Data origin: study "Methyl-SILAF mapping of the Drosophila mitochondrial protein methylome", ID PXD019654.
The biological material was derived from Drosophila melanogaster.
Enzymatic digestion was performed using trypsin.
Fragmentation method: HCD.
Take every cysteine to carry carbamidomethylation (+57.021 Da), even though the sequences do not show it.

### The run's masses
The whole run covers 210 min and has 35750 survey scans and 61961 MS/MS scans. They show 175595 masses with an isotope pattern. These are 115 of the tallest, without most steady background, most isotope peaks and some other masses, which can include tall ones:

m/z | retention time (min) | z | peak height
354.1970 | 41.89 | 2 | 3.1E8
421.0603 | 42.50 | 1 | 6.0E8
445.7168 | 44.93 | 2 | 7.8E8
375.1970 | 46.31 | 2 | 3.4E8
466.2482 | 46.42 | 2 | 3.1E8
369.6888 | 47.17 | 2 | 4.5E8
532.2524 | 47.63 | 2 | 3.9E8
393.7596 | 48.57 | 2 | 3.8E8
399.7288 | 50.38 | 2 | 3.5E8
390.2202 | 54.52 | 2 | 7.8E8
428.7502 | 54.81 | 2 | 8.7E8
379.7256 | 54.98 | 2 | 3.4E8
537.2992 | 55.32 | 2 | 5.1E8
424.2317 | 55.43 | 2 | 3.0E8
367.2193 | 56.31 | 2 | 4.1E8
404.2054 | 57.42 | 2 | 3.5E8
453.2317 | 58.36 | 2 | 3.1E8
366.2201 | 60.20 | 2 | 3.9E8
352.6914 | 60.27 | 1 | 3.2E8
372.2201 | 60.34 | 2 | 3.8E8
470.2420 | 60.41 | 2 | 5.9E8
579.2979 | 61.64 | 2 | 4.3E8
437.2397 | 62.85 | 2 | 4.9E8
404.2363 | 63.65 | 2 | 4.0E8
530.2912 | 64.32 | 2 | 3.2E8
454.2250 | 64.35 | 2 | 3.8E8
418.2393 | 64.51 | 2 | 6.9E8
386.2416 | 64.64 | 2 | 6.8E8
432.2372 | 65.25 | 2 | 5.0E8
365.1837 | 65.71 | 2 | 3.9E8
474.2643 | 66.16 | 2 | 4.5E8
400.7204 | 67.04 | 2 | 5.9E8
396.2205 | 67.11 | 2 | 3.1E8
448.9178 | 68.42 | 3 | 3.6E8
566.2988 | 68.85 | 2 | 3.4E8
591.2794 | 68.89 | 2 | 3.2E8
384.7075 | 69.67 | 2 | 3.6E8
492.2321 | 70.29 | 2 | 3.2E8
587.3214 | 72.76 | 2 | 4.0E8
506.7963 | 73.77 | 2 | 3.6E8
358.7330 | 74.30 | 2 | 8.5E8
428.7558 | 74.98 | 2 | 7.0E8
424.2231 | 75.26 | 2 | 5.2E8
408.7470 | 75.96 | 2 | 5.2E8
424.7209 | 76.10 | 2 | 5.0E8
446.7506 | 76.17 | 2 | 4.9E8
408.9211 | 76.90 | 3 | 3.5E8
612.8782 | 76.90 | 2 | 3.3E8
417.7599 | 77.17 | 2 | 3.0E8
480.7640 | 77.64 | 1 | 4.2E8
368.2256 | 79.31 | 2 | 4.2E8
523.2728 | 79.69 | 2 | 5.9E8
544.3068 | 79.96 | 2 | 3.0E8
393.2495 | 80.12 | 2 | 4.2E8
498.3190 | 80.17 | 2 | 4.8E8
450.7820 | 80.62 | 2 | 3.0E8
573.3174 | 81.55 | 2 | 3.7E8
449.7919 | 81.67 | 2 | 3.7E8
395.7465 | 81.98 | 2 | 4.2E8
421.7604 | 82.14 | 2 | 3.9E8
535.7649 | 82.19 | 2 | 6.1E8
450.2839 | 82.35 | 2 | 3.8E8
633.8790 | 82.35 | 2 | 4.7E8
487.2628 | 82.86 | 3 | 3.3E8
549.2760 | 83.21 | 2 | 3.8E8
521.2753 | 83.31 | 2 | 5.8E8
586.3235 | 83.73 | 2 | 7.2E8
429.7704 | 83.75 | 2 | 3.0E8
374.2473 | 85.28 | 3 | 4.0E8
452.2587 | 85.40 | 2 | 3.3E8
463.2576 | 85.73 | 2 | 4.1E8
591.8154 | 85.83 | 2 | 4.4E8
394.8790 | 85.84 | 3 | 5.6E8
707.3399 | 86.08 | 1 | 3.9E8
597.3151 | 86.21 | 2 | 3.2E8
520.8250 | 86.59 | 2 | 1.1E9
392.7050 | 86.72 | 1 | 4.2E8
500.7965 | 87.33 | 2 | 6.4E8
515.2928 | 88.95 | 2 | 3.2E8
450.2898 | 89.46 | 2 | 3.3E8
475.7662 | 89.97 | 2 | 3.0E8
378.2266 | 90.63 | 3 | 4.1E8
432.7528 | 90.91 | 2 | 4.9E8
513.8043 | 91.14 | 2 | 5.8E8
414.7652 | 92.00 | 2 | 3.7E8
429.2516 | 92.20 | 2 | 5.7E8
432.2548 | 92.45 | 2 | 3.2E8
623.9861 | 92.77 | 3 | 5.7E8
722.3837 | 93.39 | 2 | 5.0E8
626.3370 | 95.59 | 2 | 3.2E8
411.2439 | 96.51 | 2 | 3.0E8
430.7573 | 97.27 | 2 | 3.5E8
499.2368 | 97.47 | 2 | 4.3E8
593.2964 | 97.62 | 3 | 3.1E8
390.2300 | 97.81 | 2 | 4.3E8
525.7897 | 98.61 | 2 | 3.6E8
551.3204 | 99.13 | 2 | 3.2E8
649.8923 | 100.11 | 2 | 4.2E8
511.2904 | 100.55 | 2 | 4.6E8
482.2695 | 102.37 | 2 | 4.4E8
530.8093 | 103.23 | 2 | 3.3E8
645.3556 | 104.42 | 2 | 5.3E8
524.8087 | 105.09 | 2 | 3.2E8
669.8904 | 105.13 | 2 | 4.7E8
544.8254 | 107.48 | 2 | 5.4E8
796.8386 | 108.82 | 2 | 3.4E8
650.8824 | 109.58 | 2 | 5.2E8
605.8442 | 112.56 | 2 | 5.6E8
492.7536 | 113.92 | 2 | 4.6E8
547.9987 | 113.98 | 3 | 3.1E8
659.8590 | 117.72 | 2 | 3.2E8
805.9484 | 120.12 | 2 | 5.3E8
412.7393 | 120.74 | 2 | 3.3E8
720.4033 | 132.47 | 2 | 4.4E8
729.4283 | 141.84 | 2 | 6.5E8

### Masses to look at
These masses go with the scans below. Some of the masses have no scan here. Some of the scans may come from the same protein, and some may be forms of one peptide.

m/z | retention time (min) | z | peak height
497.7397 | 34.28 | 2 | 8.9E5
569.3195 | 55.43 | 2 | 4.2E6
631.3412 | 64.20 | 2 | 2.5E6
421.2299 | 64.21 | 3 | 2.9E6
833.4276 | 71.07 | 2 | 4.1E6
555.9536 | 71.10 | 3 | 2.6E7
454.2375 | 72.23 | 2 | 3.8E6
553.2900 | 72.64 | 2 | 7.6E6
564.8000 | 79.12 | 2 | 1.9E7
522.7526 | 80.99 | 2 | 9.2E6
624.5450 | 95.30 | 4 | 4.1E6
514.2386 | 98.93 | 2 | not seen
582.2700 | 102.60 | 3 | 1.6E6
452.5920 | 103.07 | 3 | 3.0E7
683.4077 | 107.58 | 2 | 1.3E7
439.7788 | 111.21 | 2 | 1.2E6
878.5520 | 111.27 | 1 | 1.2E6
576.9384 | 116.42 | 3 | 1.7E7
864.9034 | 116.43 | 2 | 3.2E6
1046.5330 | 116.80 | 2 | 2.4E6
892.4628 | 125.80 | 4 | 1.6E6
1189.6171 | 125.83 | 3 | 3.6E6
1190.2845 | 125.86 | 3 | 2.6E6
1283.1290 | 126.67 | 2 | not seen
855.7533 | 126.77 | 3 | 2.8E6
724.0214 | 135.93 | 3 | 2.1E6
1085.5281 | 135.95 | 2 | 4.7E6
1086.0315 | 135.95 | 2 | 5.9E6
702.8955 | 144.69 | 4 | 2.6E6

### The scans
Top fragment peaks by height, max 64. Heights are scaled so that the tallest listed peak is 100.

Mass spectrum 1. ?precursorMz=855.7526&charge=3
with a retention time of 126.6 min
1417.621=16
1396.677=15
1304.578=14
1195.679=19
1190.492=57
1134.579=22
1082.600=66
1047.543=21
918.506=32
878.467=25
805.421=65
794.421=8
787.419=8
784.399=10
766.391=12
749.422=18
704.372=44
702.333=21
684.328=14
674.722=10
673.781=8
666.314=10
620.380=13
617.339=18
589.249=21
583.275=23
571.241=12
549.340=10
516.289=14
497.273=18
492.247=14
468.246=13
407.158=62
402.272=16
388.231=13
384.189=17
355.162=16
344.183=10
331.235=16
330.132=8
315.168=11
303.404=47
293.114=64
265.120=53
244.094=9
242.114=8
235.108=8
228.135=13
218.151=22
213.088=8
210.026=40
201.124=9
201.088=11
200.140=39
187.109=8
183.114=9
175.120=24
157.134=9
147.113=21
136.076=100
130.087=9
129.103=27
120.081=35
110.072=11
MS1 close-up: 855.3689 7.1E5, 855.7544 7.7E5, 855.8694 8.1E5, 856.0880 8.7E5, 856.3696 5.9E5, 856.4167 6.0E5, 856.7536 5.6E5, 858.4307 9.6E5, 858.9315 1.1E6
First choice: TSAEEALPEGAIDFSELTSTQNVR, probability 99%
Explained peaks: y7+ = 805.421 | y6+ = 704.372 | Imm-F = 120.081 | y8+ = 918.506 | y1+ = 175.120 | internal PEGAID = 583.275 | y10+ = 1134.579 | b7+ = 702.333 | b6+ = 589.249 | y9+ = 1047.543 | y5+ = 617.339 | internal PEGA = 355.162 | y12+ = 1396.677 | y4+ = 516.289 | b7-H2O+ = 684.328 | y3+ = 388.231 | internal PEGAI = 468.246 | b6-H2O+ = 571.241 | internal ELT = 344.183 | b3-H2O+ = 242.114 | internal AEE = 330.132

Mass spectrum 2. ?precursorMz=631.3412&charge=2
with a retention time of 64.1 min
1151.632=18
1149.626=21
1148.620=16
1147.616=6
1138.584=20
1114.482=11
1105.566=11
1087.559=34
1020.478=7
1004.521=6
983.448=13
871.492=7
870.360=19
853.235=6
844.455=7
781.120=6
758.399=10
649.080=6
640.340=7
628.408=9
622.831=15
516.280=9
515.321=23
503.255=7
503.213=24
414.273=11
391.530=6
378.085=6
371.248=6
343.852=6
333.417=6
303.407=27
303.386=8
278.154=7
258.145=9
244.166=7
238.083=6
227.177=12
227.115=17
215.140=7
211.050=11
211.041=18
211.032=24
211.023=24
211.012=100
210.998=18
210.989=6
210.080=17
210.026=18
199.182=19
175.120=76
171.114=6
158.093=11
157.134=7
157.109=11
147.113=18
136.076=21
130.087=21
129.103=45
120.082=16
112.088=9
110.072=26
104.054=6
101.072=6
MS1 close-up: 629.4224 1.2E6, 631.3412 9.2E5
First choice: RTAAVCVITDR, probability 85%
Explained peaks: y1+ = 175.120 | b10+ = 1087.559 | p-NH3++ = 622.831 | y1-H2O+ = 157.109 | y10+ = 1105.566 | y1-NH3+ = 158.093 | b7+ = 758.399 | Imm-R-NH3 = 112.088 | b8+ = 871.492 | y9+ = 1004.521

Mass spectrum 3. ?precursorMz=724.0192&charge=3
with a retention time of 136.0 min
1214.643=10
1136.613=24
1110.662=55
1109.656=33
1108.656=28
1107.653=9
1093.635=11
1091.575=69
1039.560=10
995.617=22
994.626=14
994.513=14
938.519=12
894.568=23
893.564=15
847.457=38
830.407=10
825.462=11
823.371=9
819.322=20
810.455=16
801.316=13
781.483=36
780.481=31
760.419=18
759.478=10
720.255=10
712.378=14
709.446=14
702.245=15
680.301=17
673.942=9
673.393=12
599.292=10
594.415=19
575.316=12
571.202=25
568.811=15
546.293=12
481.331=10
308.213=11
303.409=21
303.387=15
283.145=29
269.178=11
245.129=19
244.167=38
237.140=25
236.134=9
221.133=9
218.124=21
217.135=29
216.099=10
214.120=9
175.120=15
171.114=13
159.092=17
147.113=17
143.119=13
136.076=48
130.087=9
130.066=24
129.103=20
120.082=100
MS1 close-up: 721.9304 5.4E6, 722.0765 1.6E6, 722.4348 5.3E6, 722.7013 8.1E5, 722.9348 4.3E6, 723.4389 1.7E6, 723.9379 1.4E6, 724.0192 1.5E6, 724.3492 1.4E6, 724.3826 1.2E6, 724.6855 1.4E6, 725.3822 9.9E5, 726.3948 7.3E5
First choice: EASADDMVFLPFSSGTTGLPK, probability 90%
Explained peaks: Imm-F = 120.082 | y11+ = 1091.575 | y9+ = 847.457 | y2+ = 244.167 | b6-H2O+ = 571.202 | y1-H2O+ = 129.103 | b8+ = 819.322 | y8+ = 760.419 | y1+ = 147.113 | b7-H2O+ = 702.245 | b8-H2O+ = 801.316 | y11++ = 546.293 | y7+ = 673.393 | b7+ = 720.255 | y1-NH3+ = 130.087

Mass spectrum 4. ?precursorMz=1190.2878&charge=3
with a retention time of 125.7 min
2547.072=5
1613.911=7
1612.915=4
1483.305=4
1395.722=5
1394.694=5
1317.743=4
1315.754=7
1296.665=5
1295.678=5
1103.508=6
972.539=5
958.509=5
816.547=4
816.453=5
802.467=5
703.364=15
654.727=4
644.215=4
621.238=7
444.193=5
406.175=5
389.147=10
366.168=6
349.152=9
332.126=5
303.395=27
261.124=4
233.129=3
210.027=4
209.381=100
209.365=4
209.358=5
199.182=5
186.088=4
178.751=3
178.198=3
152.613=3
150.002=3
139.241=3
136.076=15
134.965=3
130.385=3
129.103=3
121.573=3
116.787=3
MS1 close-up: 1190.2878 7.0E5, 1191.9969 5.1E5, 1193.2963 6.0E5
First choice: QGYGMTEASPVVLLTPEGNKVYASTGVLPASTEAK isolated at M+3, probability 55%
Explained peaks: Imm-Y = 136.076 | y7+ = 703.364 | b4-NH3+ = 389.147 | b3+ = 349.152 | b6-NH3+ = 621.238 | y8+ = 816.453 | b3-NH3+ = 332.126 | y10+ = 972.539 | b4+ = 406.175 | b2+ = 186.088 | y1-H2O+ = 129.103

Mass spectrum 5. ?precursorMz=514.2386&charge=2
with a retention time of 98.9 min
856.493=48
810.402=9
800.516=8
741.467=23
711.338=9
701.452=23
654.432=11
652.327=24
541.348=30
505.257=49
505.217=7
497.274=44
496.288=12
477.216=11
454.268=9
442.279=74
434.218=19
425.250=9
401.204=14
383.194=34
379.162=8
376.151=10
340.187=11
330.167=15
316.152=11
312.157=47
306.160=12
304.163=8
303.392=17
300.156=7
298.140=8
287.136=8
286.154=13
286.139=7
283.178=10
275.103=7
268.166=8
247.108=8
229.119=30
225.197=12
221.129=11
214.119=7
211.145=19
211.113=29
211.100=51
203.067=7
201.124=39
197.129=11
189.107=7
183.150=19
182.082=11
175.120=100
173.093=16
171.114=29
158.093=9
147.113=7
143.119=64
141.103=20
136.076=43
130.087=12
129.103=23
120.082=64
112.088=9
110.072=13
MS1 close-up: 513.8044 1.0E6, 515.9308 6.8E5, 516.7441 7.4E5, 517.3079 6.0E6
First choice: [-17.0265]-QYTFAQMR, probability 99%
Explained peaks: y1+ = 175.120 | Imm-F = 120.082 | y4+ = 505.257 | Imm-Y = 136.076 | y5+ = 652.327 | y3+ = 434.218 | y2+ = 306.160 | b3+ = 376.151 | Imm-R-NH3 = 112.088 | y1-NH3+ = 158.093 | a2+ = 247.108 | b2+ = 275.103

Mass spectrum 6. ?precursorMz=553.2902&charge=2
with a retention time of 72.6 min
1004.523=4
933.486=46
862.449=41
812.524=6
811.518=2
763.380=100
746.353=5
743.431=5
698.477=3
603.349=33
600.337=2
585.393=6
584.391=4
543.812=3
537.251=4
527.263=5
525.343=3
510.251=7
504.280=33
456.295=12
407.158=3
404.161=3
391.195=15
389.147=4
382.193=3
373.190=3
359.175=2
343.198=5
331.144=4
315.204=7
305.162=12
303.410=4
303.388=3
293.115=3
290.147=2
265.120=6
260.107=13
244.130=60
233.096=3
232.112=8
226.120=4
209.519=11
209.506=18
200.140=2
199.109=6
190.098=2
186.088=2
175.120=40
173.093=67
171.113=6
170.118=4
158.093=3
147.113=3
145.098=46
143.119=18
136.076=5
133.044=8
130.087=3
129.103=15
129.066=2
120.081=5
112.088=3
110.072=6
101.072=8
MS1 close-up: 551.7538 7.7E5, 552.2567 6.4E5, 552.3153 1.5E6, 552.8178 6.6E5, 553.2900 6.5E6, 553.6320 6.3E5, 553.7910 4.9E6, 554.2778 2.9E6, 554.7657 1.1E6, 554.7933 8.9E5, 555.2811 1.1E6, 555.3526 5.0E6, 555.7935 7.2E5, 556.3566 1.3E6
First choice: TAAVCVITDR, probability 99%
Explained peaks: y6+ = 763.380 | b2+ = 173.093 | b3+ = 244.130 | y8+ = 933.486 | a2+ = 145.098 | y7+ = 862.449 | y1+ = 175.120 | y4+ = 504.280 | y5+ = 603.349 | internal AV-CO = 143.119 | y3+ = 391.195 | internal VC = 260.107 | internal VC-CO = 232.112 | Imm-C(cam) = 133.044 | a4+ = 315.204 | internal AV = 171.113 | b4+ = 343.198 | y6-NH3+ = 746.353 | internal AVC = 331.144 | b3-H2O+ = 226.120 | y9+ = 1004.523 | Imm-R-NH3 = 112.088 | y1-NH3+ = 158.093 | y6++ = 382.193 | internal CVI = 373.190 | y2+ = 290.147 | internal VCV = 359.175
Apparently also in the isolation window: EYNLKPLAR (2+), giving b2+ = 293.115 | b3+ = 407.158 | y4+ = 456.295 | y5+ = 584.391 | y7+ = 811.518

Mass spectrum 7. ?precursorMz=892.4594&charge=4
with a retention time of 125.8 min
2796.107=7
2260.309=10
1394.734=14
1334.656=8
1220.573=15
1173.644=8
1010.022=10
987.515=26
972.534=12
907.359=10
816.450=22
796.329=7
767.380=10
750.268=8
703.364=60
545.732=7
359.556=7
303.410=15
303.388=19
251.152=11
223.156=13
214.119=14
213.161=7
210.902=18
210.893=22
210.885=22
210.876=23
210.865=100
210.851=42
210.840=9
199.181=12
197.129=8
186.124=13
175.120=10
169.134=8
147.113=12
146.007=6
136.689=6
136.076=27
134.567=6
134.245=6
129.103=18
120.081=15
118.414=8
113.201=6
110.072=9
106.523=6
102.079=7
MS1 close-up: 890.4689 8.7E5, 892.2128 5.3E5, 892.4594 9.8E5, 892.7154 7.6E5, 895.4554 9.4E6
First choice: QGYGMTEASPVVLLTPEGNKVYASTGVLPASTEAK isolated at M+1, probability 55%
Explained peaks: y7+ = 703.364 | Imm-Y = 136.076 | y8+ = 816.450 | y1-H2O+ = 129.103 | b12+ = 1220.573 | y14+ = 1394.734 | y1+ = 147.113 | y10+ = 972.534 | b9-H2O+ = 907.359 | y20++ = 1010.022 | y23++ = 1173.644 | b7-NH3+ = 750.268

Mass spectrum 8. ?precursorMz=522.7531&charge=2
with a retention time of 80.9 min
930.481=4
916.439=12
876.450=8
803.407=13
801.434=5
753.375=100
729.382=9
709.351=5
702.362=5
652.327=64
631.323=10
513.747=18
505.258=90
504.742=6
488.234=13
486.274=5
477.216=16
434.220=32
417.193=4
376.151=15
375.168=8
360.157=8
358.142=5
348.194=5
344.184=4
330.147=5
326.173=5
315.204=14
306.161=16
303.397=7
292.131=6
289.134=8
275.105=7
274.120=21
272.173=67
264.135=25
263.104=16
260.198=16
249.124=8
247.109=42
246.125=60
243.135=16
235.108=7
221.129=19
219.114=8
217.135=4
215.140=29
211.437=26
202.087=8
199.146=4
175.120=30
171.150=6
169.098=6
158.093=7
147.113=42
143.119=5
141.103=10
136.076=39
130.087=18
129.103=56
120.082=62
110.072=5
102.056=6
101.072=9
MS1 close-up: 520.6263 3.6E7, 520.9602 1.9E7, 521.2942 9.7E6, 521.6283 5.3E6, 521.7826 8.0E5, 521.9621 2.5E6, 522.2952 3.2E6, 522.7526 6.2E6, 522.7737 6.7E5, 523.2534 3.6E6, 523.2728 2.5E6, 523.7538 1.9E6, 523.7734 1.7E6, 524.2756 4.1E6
Relative to scan 5, the neutral mass is about 17.03 Da heavier. Shared peaks include scan 5's y1+, y2+, y3+, y4+ and y5+. Shifted by that mass: that scan's b2+ to 292.131.
First choice: QYTFAQMR, probability 99%
Explained peaks: y6+ = 753.375 | y4+ = 505.258 | y5+ = 652.327 | Imm-F = 120.082 | Imm-Y = 136.076 | y3+ = 434.220 | y1+ = 175.120 | a2+ = 264.135 | b2-H2O+ = 274.120 | internal TF-CO = 221.129 | p-H2O++ = 513.747 | y2+ = 306.161 | b3-NH3+ = 376.151 | y4-NH3+ = 488.234 | y7+ = 916.439 | a1+ = 101.072 | y2-NH3+ = 289.134 | internal TF = 249.124 | internal FA = 219.114 | b3-H2O+ = 375.168 | b2-NH3+ = 275.105 | y1-NH3+ = 158.093 | b2+ = 292.131 | y3-NH3+ = 417.193

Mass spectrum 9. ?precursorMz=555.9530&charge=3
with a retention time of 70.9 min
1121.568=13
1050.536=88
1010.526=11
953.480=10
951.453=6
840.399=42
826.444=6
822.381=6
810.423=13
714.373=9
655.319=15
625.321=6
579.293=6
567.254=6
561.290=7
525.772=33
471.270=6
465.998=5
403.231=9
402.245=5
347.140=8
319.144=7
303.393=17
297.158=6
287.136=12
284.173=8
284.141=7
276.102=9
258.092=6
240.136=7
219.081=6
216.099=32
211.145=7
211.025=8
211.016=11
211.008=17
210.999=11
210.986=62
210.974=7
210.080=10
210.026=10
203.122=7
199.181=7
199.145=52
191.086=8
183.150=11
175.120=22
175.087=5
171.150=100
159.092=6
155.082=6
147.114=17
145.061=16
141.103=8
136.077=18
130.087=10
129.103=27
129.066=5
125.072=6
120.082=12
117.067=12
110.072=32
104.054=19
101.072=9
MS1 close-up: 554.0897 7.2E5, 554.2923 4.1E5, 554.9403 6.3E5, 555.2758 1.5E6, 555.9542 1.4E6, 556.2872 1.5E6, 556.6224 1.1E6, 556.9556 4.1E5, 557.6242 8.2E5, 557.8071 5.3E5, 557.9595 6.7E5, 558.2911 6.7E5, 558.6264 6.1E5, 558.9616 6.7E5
First choice: VVMSGAAPIGQHDVER, probability 99%
Explained peaks: a2+ = 171.150 | y9+ = 1050.536 | b2+ = 199.145 | y7+ = 840.399 | y9++ = 525.772 | Imm-H = 110.072 | internal SGA = 216.099 | y1+ = 175.120 | Imm-M = 104.054 | internal SG = 145.061 | y5+ = 655.319 | y10+ = 1121.568 | internal SG-CO = 117.067 | y2-NH3+ = 287.136 | internal PI-CO = 183.150 | y8+ = 953.480 | y3+ = 403.231 | internal MSG = 276.102 | Imm-Q = 101.072 | internal MS-CO = 191.086 | internal MSGA = 347.140 | internal PI = 211.145 | y10++ = 561.290 | internal AAP = 240.136 | internal GAAP = 297.158 | internal MS = 219.081 | y7-H2O+ = 822.381 | internal MSG-H2O = 258.092 | y12++ = 625.321 | internal GA = 129.066

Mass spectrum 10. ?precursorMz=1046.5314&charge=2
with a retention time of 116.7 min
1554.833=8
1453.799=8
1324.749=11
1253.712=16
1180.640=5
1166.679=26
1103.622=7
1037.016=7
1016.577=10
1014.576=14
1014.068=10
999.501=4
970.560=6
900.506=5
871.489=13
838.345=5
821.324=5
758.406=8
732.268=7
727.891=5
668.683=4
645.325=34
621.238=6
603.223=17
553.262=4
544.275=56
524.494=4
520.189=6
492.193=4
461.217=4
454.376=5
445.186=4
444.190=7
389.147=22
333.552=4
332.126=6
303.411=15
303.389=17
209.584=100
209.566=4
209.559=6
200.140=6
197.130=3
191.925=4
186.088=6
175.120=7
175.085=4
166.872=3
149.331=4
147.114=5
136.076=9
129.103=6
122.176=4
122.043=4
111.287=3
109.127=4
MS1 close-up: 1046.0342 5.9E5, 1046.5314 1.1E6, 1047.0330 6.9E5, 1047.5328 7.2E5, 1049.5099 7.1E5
First choice: QGYGMTEASPVVLLTPEGNK isolated at M+1, probability 99%
Explained peaks: y5+ = 544.275 | y6+ = 645.325 | y11+ = 1166.679 | b4-NH3+ = 389.147 | y12+ = 1253.712 | y8+ = 871.489 | y13+ = 1324.749 | Imm-Y = 136.076 | y7+ = 758.406 | y14+ = 1453.799 | y15+ = 1554.833 | p-H2O++ = 1037.016 | b5-NH3+ = 520.189 | b6-NH3+ = 621.238 | b2+ = 186.088 | y9+ = 970.560 | b3-NH3+ = 332.126 | y1-H2O+ = 129.103 | b8+ = 838.345 | b8-NH3+ = 821.324 | y1+ = 147.114 | internal PV = 197.130

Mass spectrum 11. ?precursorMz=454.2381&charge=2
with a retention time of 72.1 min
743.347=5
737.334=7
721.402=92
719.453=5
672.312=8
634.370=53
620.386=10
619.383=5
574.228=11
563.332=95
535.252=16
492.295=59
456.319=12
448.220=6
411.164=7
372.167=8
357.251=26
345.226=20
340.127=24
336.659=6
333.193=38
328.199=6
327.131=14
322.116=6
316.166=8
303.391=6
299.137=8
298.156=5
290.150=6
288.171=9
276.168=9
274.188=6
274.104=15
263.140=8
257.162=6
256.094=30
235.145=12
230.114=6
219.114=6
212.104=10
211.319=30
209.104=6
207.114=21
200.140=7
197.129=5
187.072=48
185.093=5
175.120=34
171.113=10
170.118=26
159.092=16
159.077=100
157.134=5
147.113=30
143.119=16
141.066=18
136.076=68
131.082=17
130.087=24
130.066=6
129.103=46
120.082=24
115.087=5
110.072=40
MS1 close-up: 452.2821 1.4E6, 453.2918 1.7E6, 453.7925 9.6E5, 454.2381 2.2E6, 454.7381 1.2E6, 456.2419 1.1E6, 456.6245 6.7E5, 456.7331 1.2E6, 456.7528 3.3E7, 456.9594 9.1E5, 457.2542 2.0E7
First choice: DASAAFAVR, probability 99%
Explained peaks: a2+ = 159.077 | y5+ = 563.332 | y7+ = 721.402 | y4+ = 492.295 | y6+ = 634.370 | b2+ = 187.072 | y1+ = 175.120 | b3-H2O+ = 256.094 | Imm-F = 120.082 | y3+ = 345.226 | internal AV-CO = 143.119 | b3+ = 274.104 | b4-H2O+ = 327.131 | internal ASA-H2O = 212.104 | internal AV = 171.113 | y2-NH3+ = 257.162 | y3-NH3+ = 328.199 | internal ASA = 230.114 | y2+ = 274.188 | internal AAF = 290.150 | internal AF = 219.114

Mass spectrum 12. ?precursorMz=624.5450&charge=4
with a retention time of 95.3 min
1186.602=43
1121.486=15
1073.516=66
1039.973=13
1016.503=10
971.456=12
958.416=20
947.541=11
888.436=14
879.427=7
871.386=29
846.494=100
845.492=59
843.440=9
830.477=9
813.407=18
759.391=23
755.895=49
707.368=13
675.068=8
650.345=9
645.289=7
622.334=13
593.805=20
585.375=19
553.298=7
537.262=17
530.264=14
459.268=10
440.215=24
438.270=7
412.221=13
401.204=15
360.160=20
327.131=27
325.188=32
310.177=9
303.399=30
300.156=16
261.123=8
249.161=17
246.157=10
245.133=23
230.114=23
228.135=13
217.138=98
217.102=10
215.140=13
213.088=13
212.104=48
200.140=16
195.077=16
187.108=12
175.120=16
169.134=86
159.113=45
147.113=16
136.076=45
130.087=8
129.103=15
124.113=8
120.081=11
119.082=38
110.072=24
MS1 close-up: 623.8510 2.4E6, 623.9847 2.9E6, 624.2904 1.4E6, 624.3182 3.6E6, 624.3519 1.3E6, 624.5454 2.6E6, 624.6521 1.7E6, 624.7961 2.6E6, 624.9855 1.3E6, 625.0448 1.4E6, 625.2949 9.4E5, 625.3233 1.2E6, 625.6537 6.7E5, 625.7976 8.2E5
First choice: TQSVSETDKFLHYSPEDGYYK isolated at M+1, probability 90%
Explained peaks: b2-H2O+ = 212.104 | Imm-Y = 136.076 | y7+ = 871.386 | Imm-H = 110.072 | b2+ = 230.114 | y8+ = 958.416 | y1+ = 147.113 | y9+ = 1121.486 | y1-H2O+ = 129.103 | y4+ = 530.264 | b2-NH3+ = 213.088 | y17++ = 1039.973 | Imm-F = 120.081 | y2+ = 310.177 | y1-NH3+ = 130.087 | y5+ = 645.289

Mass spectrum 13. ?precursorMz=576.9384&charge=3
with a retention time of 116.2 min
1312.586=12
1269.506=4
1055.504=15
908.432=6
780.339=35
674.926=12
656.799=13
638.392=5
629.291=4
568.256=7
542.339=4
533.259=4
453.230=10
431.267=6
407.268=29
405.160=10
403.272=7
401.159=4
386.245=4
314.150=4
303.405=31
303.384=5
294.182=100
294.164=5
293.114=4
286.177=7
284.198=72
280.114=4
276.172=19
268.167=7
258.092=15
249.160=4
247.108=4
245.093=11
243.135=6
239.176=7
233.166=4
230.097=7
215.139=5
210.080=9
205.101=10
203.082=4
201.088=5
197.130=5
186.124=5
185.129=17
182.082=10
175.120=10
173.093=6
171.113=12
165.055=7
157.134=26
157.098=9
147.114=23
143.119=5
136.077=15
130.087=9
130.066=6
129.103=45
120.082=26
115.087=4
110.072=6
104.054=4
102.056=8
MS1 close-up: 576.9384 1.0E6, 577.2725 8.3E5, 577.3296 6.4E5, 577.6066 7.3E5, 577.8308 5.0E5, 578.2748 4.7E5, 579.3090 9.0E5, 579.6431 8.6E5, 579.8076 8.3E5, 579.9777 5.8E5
First choice: LATMPCFKPDDFMR, probability 99%
Explained peaks: y6+ = 780.339 | a2+ = 157.134 | Imm-F = 120.082 | b2+ = 185.129 | y8+ = 1055.504 | y10++ = 656.799 | y10+ = 1312.586 | y1+ = 175.120 | internal PCF = 405.160 | y3+ = 453.230 | y4+ = 568.256 | b3+ = 286.177 | b3-H2O+ = 268.167 | y7+ = 908.432 | Imm-M = 104.054 | internal PCFK = 533.259

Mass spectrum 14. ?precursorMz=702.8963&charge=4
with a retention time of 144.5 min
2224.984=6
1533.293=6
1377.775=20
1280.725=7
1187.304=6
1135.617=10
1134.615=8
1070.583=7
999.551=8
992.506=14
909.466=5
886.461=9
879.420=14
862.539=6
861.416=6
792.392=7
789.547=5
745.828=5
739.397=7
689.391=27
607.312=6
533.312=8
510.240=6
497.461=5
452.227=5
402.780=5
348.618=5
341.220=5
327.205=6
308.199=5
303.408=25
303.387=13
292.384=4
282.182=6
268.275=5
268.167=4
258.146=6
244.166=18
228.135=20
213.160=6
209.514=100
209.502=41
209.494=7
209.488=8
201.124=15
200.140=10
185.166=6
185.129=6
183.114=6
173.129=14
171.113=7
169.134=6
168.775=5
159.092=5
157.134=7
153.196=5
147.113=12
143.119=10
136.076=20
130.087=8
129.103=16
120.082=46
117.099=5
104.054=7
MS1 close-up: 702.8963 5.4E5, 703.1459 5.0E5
First choice: SLDKYQGSILNLVPPIALFMINHPK, probability 99%
Explained peaks: Imm-F = 120.082 | y12++ = 689.391 | y12+ = 1377.775 | Imm-Y = 136.076 | y2+ = 244.166 | y1-H2O+ = 129.103 | b2+ = 201.124 | a2+ = 173.129 | b9+ = 992.506 | b8+ = 879.420 | y1+ = 147.113 | y7+ = 886.461 | y1-NH3+ = 130.087 | y8+ = 999.551 | Imm-M = 104.054 | y9+ = 1070.583 | y6+ = 739.397 | y11+ = 1280.725 | b7+ = 792.392 | internal NLV = 327.205 | b8-H2O+ = 861.416 | b5+ = 607.312 | internal PIA = 282.182 | b2-H2O+ = 183.114 | internal GSI = 258.146 | internal PPI = 308.199 | internal ILN = 341.220

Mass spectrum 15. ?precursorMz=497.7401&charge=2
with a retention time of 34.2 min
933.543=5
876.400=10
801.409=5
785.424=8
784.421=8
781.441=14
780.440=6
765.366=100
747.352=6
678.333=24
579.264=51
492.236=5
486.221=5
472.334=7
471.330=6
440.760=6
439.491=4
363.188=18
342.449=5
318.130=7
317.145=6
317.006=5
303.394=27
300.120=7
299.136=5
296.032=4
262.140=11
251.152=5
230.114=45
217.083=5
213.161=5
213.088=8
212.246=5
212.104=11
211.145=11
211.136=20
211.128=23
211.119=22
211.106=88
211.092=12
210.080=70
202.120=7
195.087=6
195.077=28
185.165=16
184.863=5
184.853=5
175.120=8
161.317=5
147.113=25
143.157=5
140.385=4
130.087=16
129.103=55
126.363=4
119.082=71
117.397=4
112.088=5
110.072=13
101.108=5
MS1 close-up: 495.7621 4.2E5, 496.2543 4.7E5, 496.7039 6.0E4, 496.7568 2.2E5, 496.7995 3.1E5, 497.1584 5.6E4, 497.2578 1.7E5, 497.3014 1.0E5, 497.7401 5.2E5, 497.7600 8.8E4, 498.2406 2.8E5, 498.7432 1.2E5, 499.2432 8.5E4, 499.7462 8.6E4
First choice: TQSVSETDK, probability 99%
Explained peaks: y7+ = 765.366 | y1-H2O+ = 129.103 | y5+ = 579.264 | b2+ = 230.114 | y1+ = 147.113 | y6+ = 678.333 | y3+ = 363.188 | y1-NH3+ = 130.087 | y2+ = 262.140 | b2-H2O+ = 212.104 | y8-NH3+ = 876.400 | b2-NH3+ = 213.088 | internal SET = 318.130 | b3-NH3+ = 300.120 | a2+ = 202.120 | y7-H2O+ = 747.352 | b3+ = 317.145 | b5-NH3+ = 486.221 | b3-H2O+ = 299.136 | y4+ = 492.236 | Imm-K = 101.108

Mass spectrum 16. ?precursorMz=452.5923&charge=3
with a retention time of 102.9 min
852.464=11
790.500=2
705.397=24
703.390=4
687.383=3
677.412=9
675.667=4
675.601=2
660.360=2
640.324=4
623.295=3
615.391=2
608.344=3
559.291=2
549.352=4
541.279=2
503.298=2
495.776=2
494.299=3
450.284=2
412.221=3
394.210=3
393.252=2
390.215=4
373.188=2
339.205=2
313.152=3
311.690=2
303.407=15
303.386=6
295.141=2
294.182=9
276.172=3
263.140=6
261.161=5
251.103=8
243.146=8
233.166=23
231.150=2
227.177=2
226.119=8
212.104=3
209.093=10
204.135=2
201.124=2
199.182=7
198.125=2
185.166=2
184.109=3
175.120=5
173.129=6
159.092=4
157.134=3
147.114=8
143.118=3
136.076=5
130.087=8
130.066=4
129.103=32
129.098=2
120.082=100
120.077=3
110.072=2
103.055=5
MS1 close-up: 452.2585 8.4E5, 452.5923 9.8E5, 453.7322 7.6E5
First choice: FLNKFPNTVFK isolated at M+1, probability 99%
Explained peaks: Imm-F = 120.082 | y1-H2O+ = 129.103 | y6+ = 705.397 | a2+ = 233.166 | y7+ = 852.464 | y2+ = 294.182 | y1+ = 147.114 | internal NK = 243.146 | y1-NH3+ = 130.087 | internal TV-CO = 173.129 | b2+ = 261.161 | internal NKF = 390.215 | y4+ = 494.299 | internal PNTV = 412.221 | internal PN-CO = 184.109 | internal PN = 212.104 | internal PNT = 313.152 | y2-H2O+ = 276.172 | y6-H2O+ = 687.383 | y5+ = 608.344 | y3+ = 393.252 | internal PNTVF = 559.291 | internal PNT-H2O = 295.141 | b4+ = 503.298 | internal TV = 201.124

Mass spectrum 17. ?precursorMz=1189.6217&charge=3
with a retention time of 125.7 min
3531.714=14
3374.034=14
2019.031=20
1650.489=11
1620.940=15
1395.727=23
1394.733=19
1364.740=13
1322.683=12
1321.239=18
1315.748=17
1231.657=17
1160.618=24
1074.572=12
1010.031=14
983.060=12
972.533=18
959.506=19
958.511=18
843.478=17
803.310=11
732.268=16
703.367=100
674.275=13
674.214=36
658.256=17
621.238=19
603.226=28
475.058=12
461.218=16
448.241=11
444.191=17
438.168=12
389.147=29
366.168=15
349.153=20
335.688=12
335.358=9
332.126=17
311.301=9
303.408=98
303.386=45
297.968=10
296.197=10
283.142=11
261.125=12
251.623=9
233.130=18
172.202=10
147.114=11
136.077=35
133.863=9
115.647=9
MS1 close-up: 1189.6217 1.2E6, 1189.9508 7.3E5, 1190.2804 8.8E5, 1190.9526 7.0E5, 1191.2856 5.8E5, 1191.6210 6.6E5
First choice: QGYGMTEASPVVLLTPEGNKVYASTGVLPASTEAK isolated at M+1, probability 90%
Explained peaks: y7+ = 703.367 | Imm-Y = 136.077 | b4-NH3+ = 389.147 | y12+ = 1160.618 | y14+ M+1 = 1395.727 | b3+ = 349.153 | y20+ = 2019.031 | y14+ = 1394.733 | b6-NH3+ = 621.238 | y26++ = 1321.239 | y10+ = 972.533 | y13+ = 1231.657 | b3-NH3+ = 332.126 | y20++ = 1010.031 | y27++ = 1364.740 | y1+ = 147.114 | y4+ = 448.241 | internal PVV = 296.197

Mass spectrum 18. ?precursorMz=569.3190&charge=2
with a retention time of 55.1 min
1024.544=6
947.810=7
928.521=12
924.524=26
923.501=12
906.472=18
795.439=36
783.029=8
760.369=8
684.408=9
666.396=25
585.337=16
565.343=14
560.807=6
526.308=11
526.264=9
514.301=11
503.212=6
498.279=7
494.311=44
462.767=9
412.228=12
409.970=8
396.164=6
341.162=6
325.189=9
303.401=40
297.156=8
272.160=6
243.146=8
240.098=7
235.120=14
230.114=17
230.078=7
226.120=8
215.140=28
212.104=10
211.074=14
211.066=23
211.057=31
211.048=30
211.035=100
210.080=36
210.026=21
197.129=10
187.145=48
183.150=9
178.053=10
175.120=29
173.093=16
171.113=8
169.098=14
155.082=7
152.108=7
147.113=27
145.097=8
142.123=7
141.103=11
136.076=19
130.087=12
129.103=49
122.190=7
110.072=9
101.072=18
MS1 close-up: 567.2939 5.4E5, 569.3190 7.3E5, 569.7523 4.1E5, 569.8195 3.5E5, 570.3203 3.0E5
First choice: LTQETAPHLK, probability 99%
Explained peaks: y1-H2O+ = 129.103 | a2+ = 187.145 | y4+ = 494.311 | y7+ = 795.439 | b2+ = 215.140 | y1+ = 147.113 | y6+ = 666.396 | Imm-Q = 101.072 | y8-NH3+ = 906.472 | y5+ = 565.343 | y8+ = 923.501 | y1-NH3+ = 130.087 | b2-H2O+ = 197.129 | Imm-H = 110.072 | b3-H2O+ = 325.189 | y9+ = 1024.544 | p-NH3++ = 560.807

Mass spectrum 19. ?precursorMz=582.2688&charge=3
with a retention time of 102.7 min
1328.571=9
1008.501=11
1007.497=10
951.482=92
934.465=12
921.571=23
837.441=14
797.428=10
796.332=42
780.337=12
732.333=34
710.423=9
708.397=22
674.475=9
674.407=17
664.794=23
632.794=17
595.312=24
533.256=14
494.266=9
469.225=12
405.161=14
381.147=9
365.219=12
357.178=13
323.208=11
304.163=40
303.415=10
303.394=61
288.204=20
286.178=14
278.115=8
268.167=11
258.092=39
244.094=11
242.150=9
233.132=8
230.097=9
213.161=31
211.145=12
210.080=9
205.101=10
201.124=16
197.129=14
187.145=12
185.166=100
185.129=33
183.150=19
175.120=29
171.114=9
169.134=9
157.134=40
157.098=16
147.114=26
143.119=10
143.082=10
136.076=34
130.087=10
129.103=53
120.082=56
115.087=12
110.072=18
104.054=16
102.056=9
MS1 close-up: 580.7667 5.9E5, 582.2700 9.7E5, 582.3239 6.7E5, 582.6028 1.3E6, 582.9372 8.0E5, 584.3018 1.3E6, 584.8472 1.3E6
Relative to scan 13, this peptide measures about 15.99 Da heavier. Recurring here: scan 13's b2+, b3+ and y1+. Shifted by that mass, divided by the ion's charge: scan 13's y3+ to 469.225, y6+ to 796.332, y10+ to 1328.571, y10++ to 664.794.
First choice: LATMPCFKPDDFM[+15.9949]R, probability 90%
Explained peaks: Imm-F = 120.082 | y6+ = 796.332 | a2+ = 157.134 | y6-CH4SO+ = 732.333 | b2+ = 185.129 | y1+ = 175.120 | y10++ = 664.794 | y10-CH4SO++ = 632.794 | Imm-M = 104.054 | internal PCFK = 533.256 | internal PCF = 405.161 | b3+ = 286.178 | y3+ = 469.225 | b3-H2O+ = 268.167 | y8-CH4SO+ M+1 = 1008.501 | y8-CH4SO+ = 1007.497 | y10+ = 1328.571

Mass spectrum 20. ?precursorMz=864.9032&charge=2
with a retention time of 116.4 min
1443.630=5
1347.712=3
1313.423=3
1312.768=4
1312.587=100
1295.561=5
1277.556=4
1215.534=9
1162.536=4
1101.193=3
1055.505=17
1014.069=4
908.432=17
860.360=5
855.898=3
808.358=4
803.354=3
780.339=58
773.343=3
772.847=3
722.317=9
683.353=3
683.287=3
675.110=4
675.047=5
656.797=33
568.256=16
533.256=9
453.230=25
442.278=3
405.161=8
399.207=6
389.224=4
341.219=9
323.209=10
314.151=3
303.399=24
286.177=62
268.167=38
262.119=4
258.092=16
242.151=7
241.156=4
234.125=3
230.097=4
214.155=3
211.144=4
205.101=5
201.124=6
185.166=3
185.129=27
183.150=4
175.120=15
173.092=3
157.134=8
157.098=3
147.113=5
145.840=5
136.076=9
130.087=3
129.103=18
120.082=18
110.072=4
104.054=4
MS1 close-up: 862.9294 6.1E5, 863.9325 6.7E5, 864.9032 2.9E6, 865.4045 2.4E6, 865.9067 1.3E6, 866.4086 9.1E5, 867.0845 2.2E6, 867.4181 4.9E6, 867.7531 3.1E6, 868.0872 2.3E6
Same neutral mass as scan 13, at another charge and at about the same time. The peaks in common include that scan's y1+, y3+, y4+, y6+, y7+, y8+, y10+ and y10++.
First choice: LATMPCFKPDDFMR, probability 99%
Explained peaks: y10+ = 1312.587 | b3+ = 286.177 | y6+ = 780.339 | b3-H2O+ = 268.167 | y10++ = 656.797 | b2+ = 185.129 | y3+ = 453.230 | Imm-F = 120.082 | y7+ = 908.432 | y8+ = 1055.505 | internal PC = 258.092 | y4+ = 568.256 | y1+ = 175.120 | y11++ = 722.317 | y9+ = 1215.534 | internal PCFK = 533.256 | a2+ = 157.134 | internal PCF = 405.161 | b4-H2O+ = 399.207 | y11+ = 1443.630 | y10-NH3+ = 1295.561 | y13++ = 808.358 | internal PC-CO = 230.097 | Imm-M = 104.054 | y12++ M+1 = 773.343 | y5+ = 683.287 | y12++ = 772.847 | p-H2O++ = 855.898 | internal AT = 173.092 | b7-H2O+ = 803.354

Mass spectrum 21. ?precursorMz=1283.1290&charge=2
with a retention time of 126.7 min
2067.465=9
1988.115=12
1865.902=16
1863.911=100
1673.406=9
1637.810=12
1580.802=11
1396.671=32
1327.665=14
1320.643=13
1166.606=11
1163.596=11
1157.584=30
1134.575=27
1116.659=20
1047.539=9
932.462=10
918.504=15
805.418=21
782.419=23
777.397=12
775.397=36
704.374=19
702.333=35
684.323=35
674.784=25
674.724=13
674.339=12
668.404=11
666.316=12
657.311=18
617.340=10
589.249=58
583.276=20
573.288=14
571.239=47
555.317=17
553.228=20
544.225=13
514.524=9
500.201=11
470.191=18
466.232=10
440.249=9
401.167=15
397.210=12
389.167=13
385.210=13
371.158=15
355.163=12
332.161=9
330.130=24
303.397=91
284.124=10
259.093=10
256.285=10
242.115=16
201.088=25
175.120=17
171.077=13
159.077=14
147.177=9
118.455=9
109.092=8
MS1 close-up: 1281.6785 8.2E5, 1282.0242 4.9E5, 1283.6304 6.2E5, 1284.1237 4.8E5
Same neutral mass as scan 1, at another charge and at about the same time. Recurring here: scan 1's y1+, y5+, y6+, y7+, y8+, y9+, y10+ and y12+.
First choice: TSAEEALPEGAIDFSELTSTQNVR, probability 99%
Explained peaks: y17+ = 1863.911 | b6+ = 589.249 | b6-H2O+ = 571.239 | b7-H2O+ = 684.323 | b7+ = 702.333 | y12+ = 1396.671 | y10+ = 1134.575 | internal AE = 201.088 | internal AEE = 330.130 | y7+ = 805.418 | internal PEGAID = 583.276 | y6+ = 704.374 | y1+ = 175.120 | b3-H2O+ = 242.115 | b4-H2O+ = 371.158 | y8+ = 918.504 | internal AEEA = 401.167 | internal SA = 159.077 | b2-H2O+ = 171.077 | b4+ = 389.167 | internal PEGA = 355.163 | internal LPEG = 397.210 | y15+ = 1637.810 | a7+ = 674.339 | b5-H2O+ = 500.201 | y14+ = 1580.802 | y17++ = 932.462 | y5+ = 617.340 | internal PEG = 284.124 | internal EE = 259.093 | y9+ = 1047.539

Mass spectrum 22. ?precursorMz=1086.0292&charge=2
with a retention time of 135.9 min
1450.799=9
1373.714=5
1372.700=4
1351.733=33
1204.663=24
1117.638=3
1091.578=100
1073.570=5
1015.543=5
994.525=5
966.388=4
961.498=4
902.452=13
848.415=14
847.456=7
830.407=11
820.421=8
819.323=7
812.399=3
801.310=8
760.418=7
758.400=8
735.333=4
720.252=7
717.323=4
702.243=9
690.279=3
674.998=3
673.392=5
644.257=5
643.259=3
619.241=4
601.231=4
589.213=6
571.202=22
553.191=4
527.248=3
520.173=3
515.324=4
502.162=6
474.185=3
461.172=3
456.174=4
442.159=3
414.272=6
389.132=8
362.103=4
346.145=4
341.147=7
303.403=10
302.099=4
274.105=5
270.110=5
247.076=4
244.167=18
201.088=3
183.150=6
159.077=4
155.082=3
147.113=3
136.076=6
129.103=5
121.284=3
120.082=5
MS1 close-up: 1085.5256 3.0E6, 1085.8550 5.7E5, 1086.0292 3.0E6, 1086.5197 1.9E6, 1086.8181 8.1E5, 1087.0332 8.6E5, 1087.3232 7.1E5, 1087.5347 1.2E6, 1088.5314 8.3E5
First choice: EASADDMVFLPFSSGTTGLPK isolated at M+1, probability 99%
Explained peaks: y11+ = 1091.578 | y13+ = 1351.733 | y12+ = 1204.663 | b6-H2O+ = 571.202 | y2+ = 244.167 | b7-H2O+ = 702.243 | y14+ = 1450.799 | b8-H2O+ = 801.310 | internal SADD = 389.132 | b4-H2O+ = 341.147 | b8+ = 819.323 | b7+ = 720.252 | y9+ = 847.456 | y8+ = 760.418 | y4+ = 414.272 | b6+ = 589.213 | y7+ = 673.392 | y10+ = 994.525 | Imm-F = 120.082 | b3-H2O+ = 270.110 | y1-H2O+ = 129.103 | y11-H2O+ = 1073.570 | internal SAD = 274.105 | internal DMV = 346.145 | y5+ = 515.324 | b9+ = 966.388 | internal AS = 159.077 | internal ADD = 302.099 | b5-H2O+ = 456.174 | internal DM = 247.076 | internal DDM = 362.103 | y1+ = 147.113 | internal DDMV = 461.172 | b5+ = 474.185 | b2+ = 201.088

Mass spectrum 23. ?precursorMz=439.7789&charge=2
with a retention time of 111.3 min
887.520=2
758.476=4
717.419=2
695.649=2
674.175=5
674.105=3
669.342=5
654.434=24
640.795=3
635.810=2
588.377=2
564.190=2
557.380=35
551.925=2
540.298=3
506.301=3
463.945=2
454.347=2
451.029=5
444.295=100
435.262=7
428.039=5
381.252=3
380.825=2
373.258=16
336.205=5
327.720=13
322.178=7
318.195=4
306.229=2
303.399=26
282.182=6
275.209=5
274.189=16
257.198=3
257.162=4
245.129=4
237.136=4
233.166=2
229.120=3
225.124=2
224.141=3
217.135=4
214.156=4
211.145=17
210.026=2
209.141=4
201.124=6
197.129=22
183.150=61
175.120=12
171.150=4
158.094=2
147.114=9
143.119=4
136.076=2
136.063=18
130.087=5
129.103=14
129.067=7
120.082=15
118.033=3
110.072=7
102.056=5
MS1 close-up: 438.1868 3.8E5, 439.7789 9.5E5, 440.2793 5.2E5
First choice: [-17.0265]-QIPIAVVR, probability 99%
Explained peaks: y4+ = 444.295 | internal IP-CO = 183.150 | y5+ = 557.380 | y6+ = 654.434 | a2+ = 197.129 | internal IP = 211.145 | y3+ = 373.258 | y2+ = 274.189 | y6++ = 327.720 | y1+ = 175.120 | b3+ = 322.178 | b4+ = 435.262 | internal PIA = 282.182 | y2-NH3+ = 257.162 | b5+ = 506.301 | internal PIAV = 381.252 | y1-NH3+ = 158.094 | b2+ = 225.124

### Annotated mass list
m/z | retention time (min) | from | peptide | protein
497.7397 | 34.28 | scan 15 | TQSVSETDK | pdgy
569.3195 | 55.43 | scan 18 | LTQETAPHLK | pdgy
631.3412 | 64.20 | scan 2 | RTAAVCVITDR | pdgy
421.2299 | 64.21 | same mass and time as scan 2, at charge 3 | RTAAVCVITDR | pdgy
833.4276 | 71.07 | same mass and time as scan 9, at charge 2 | VVMSGAAPIGQHDVER | pdgy
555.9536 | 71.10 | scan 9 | VVMSGAAPIGQHDVER | pdgy
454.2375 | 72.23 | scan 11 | DASAAFAVR | pdgy
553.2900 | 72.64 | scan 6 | TAAVCVITDR | pdgy
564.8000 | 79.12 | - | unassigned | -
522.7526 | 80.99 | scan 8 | QYTFAQMR | pdgy
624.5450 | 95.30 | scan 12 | TQSVSETDKFLHYSPEDGYYK isolated at M+1 | pdgy
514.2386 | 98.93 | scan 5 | [-17.0265]-QYTFAQMR | pdgy
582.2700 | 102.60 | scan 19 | LATMPCFKPDDFM[+15.9949]R | pdgy
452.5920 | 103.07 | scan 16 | FLNKFPNTVFK isolated at M+1 | pdgy
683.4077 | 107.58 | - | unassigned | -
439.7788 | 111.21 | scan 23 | [-17.0265]-QIPIAVVR | pdgy
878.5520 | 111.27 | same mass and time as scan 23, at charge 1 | [-17.0265]-QIPIAVVR | pdgy
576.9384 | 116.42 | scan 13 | LATMPCFKPDDFMR | pdgy
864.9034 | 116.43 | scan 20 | LATMPCFKPDDFMR | pdgy
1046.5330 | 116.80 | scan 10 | QGYGMTEASPVVLLTPEGNK isolated at M+1 | pdgy
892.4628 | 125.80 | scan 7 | QGYGMTEASPVVLLTPEGNKVYASTGVLPASTEAK isolated at M+1 (uncertain) | pdgy, if the peptide is right
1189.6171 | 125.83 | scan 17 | QGYGMTEASPVVLLTPEGNKVYASTGVLPASTEAK isolated at M+1 | pdgy
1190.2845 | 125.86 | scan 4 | QGYGMTEASPVVLLTPEGNKVYASTGVLPASTEAK isolated at M+3 (uncertain) | pdgy, if the peptide is right
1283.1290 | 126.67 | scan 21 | TSAEEALPEGAIDFSELTSTQNVR | pdgy
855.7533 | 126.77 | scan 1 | TSAEEALPEGAIDFSELTSTQNVR | pdgy
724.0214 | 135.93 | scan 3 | EASADDMVFLPFSSGTTGLPK | pdgy
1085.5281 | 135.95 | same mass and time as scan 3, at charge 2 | EASADDMVFLPFSSGTTGLPK | pdgy
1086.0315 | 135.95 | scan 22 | EASADDMVFLPFSSGTTGLPK isolated at M+1 | pdgy
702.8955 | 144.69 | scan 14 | SLDKYQGSILNLVPPIALFMINHPK | pdgy

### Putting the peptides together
- Scans 1, 2, 3, 5, 6, 8, 9, 10, 11, 12, 13, 14, 15, 16, 17, 18, 19, 20, 21, 22 and 23: 16 peptides of Luciferin 4-monooxygenase (pdgy, Q9VXZ8). These scans cover residues 43-63, 91-118, 199-230, 239-259 and 316-426 of its 597 residues. Scans 4 and 7 may belong here too.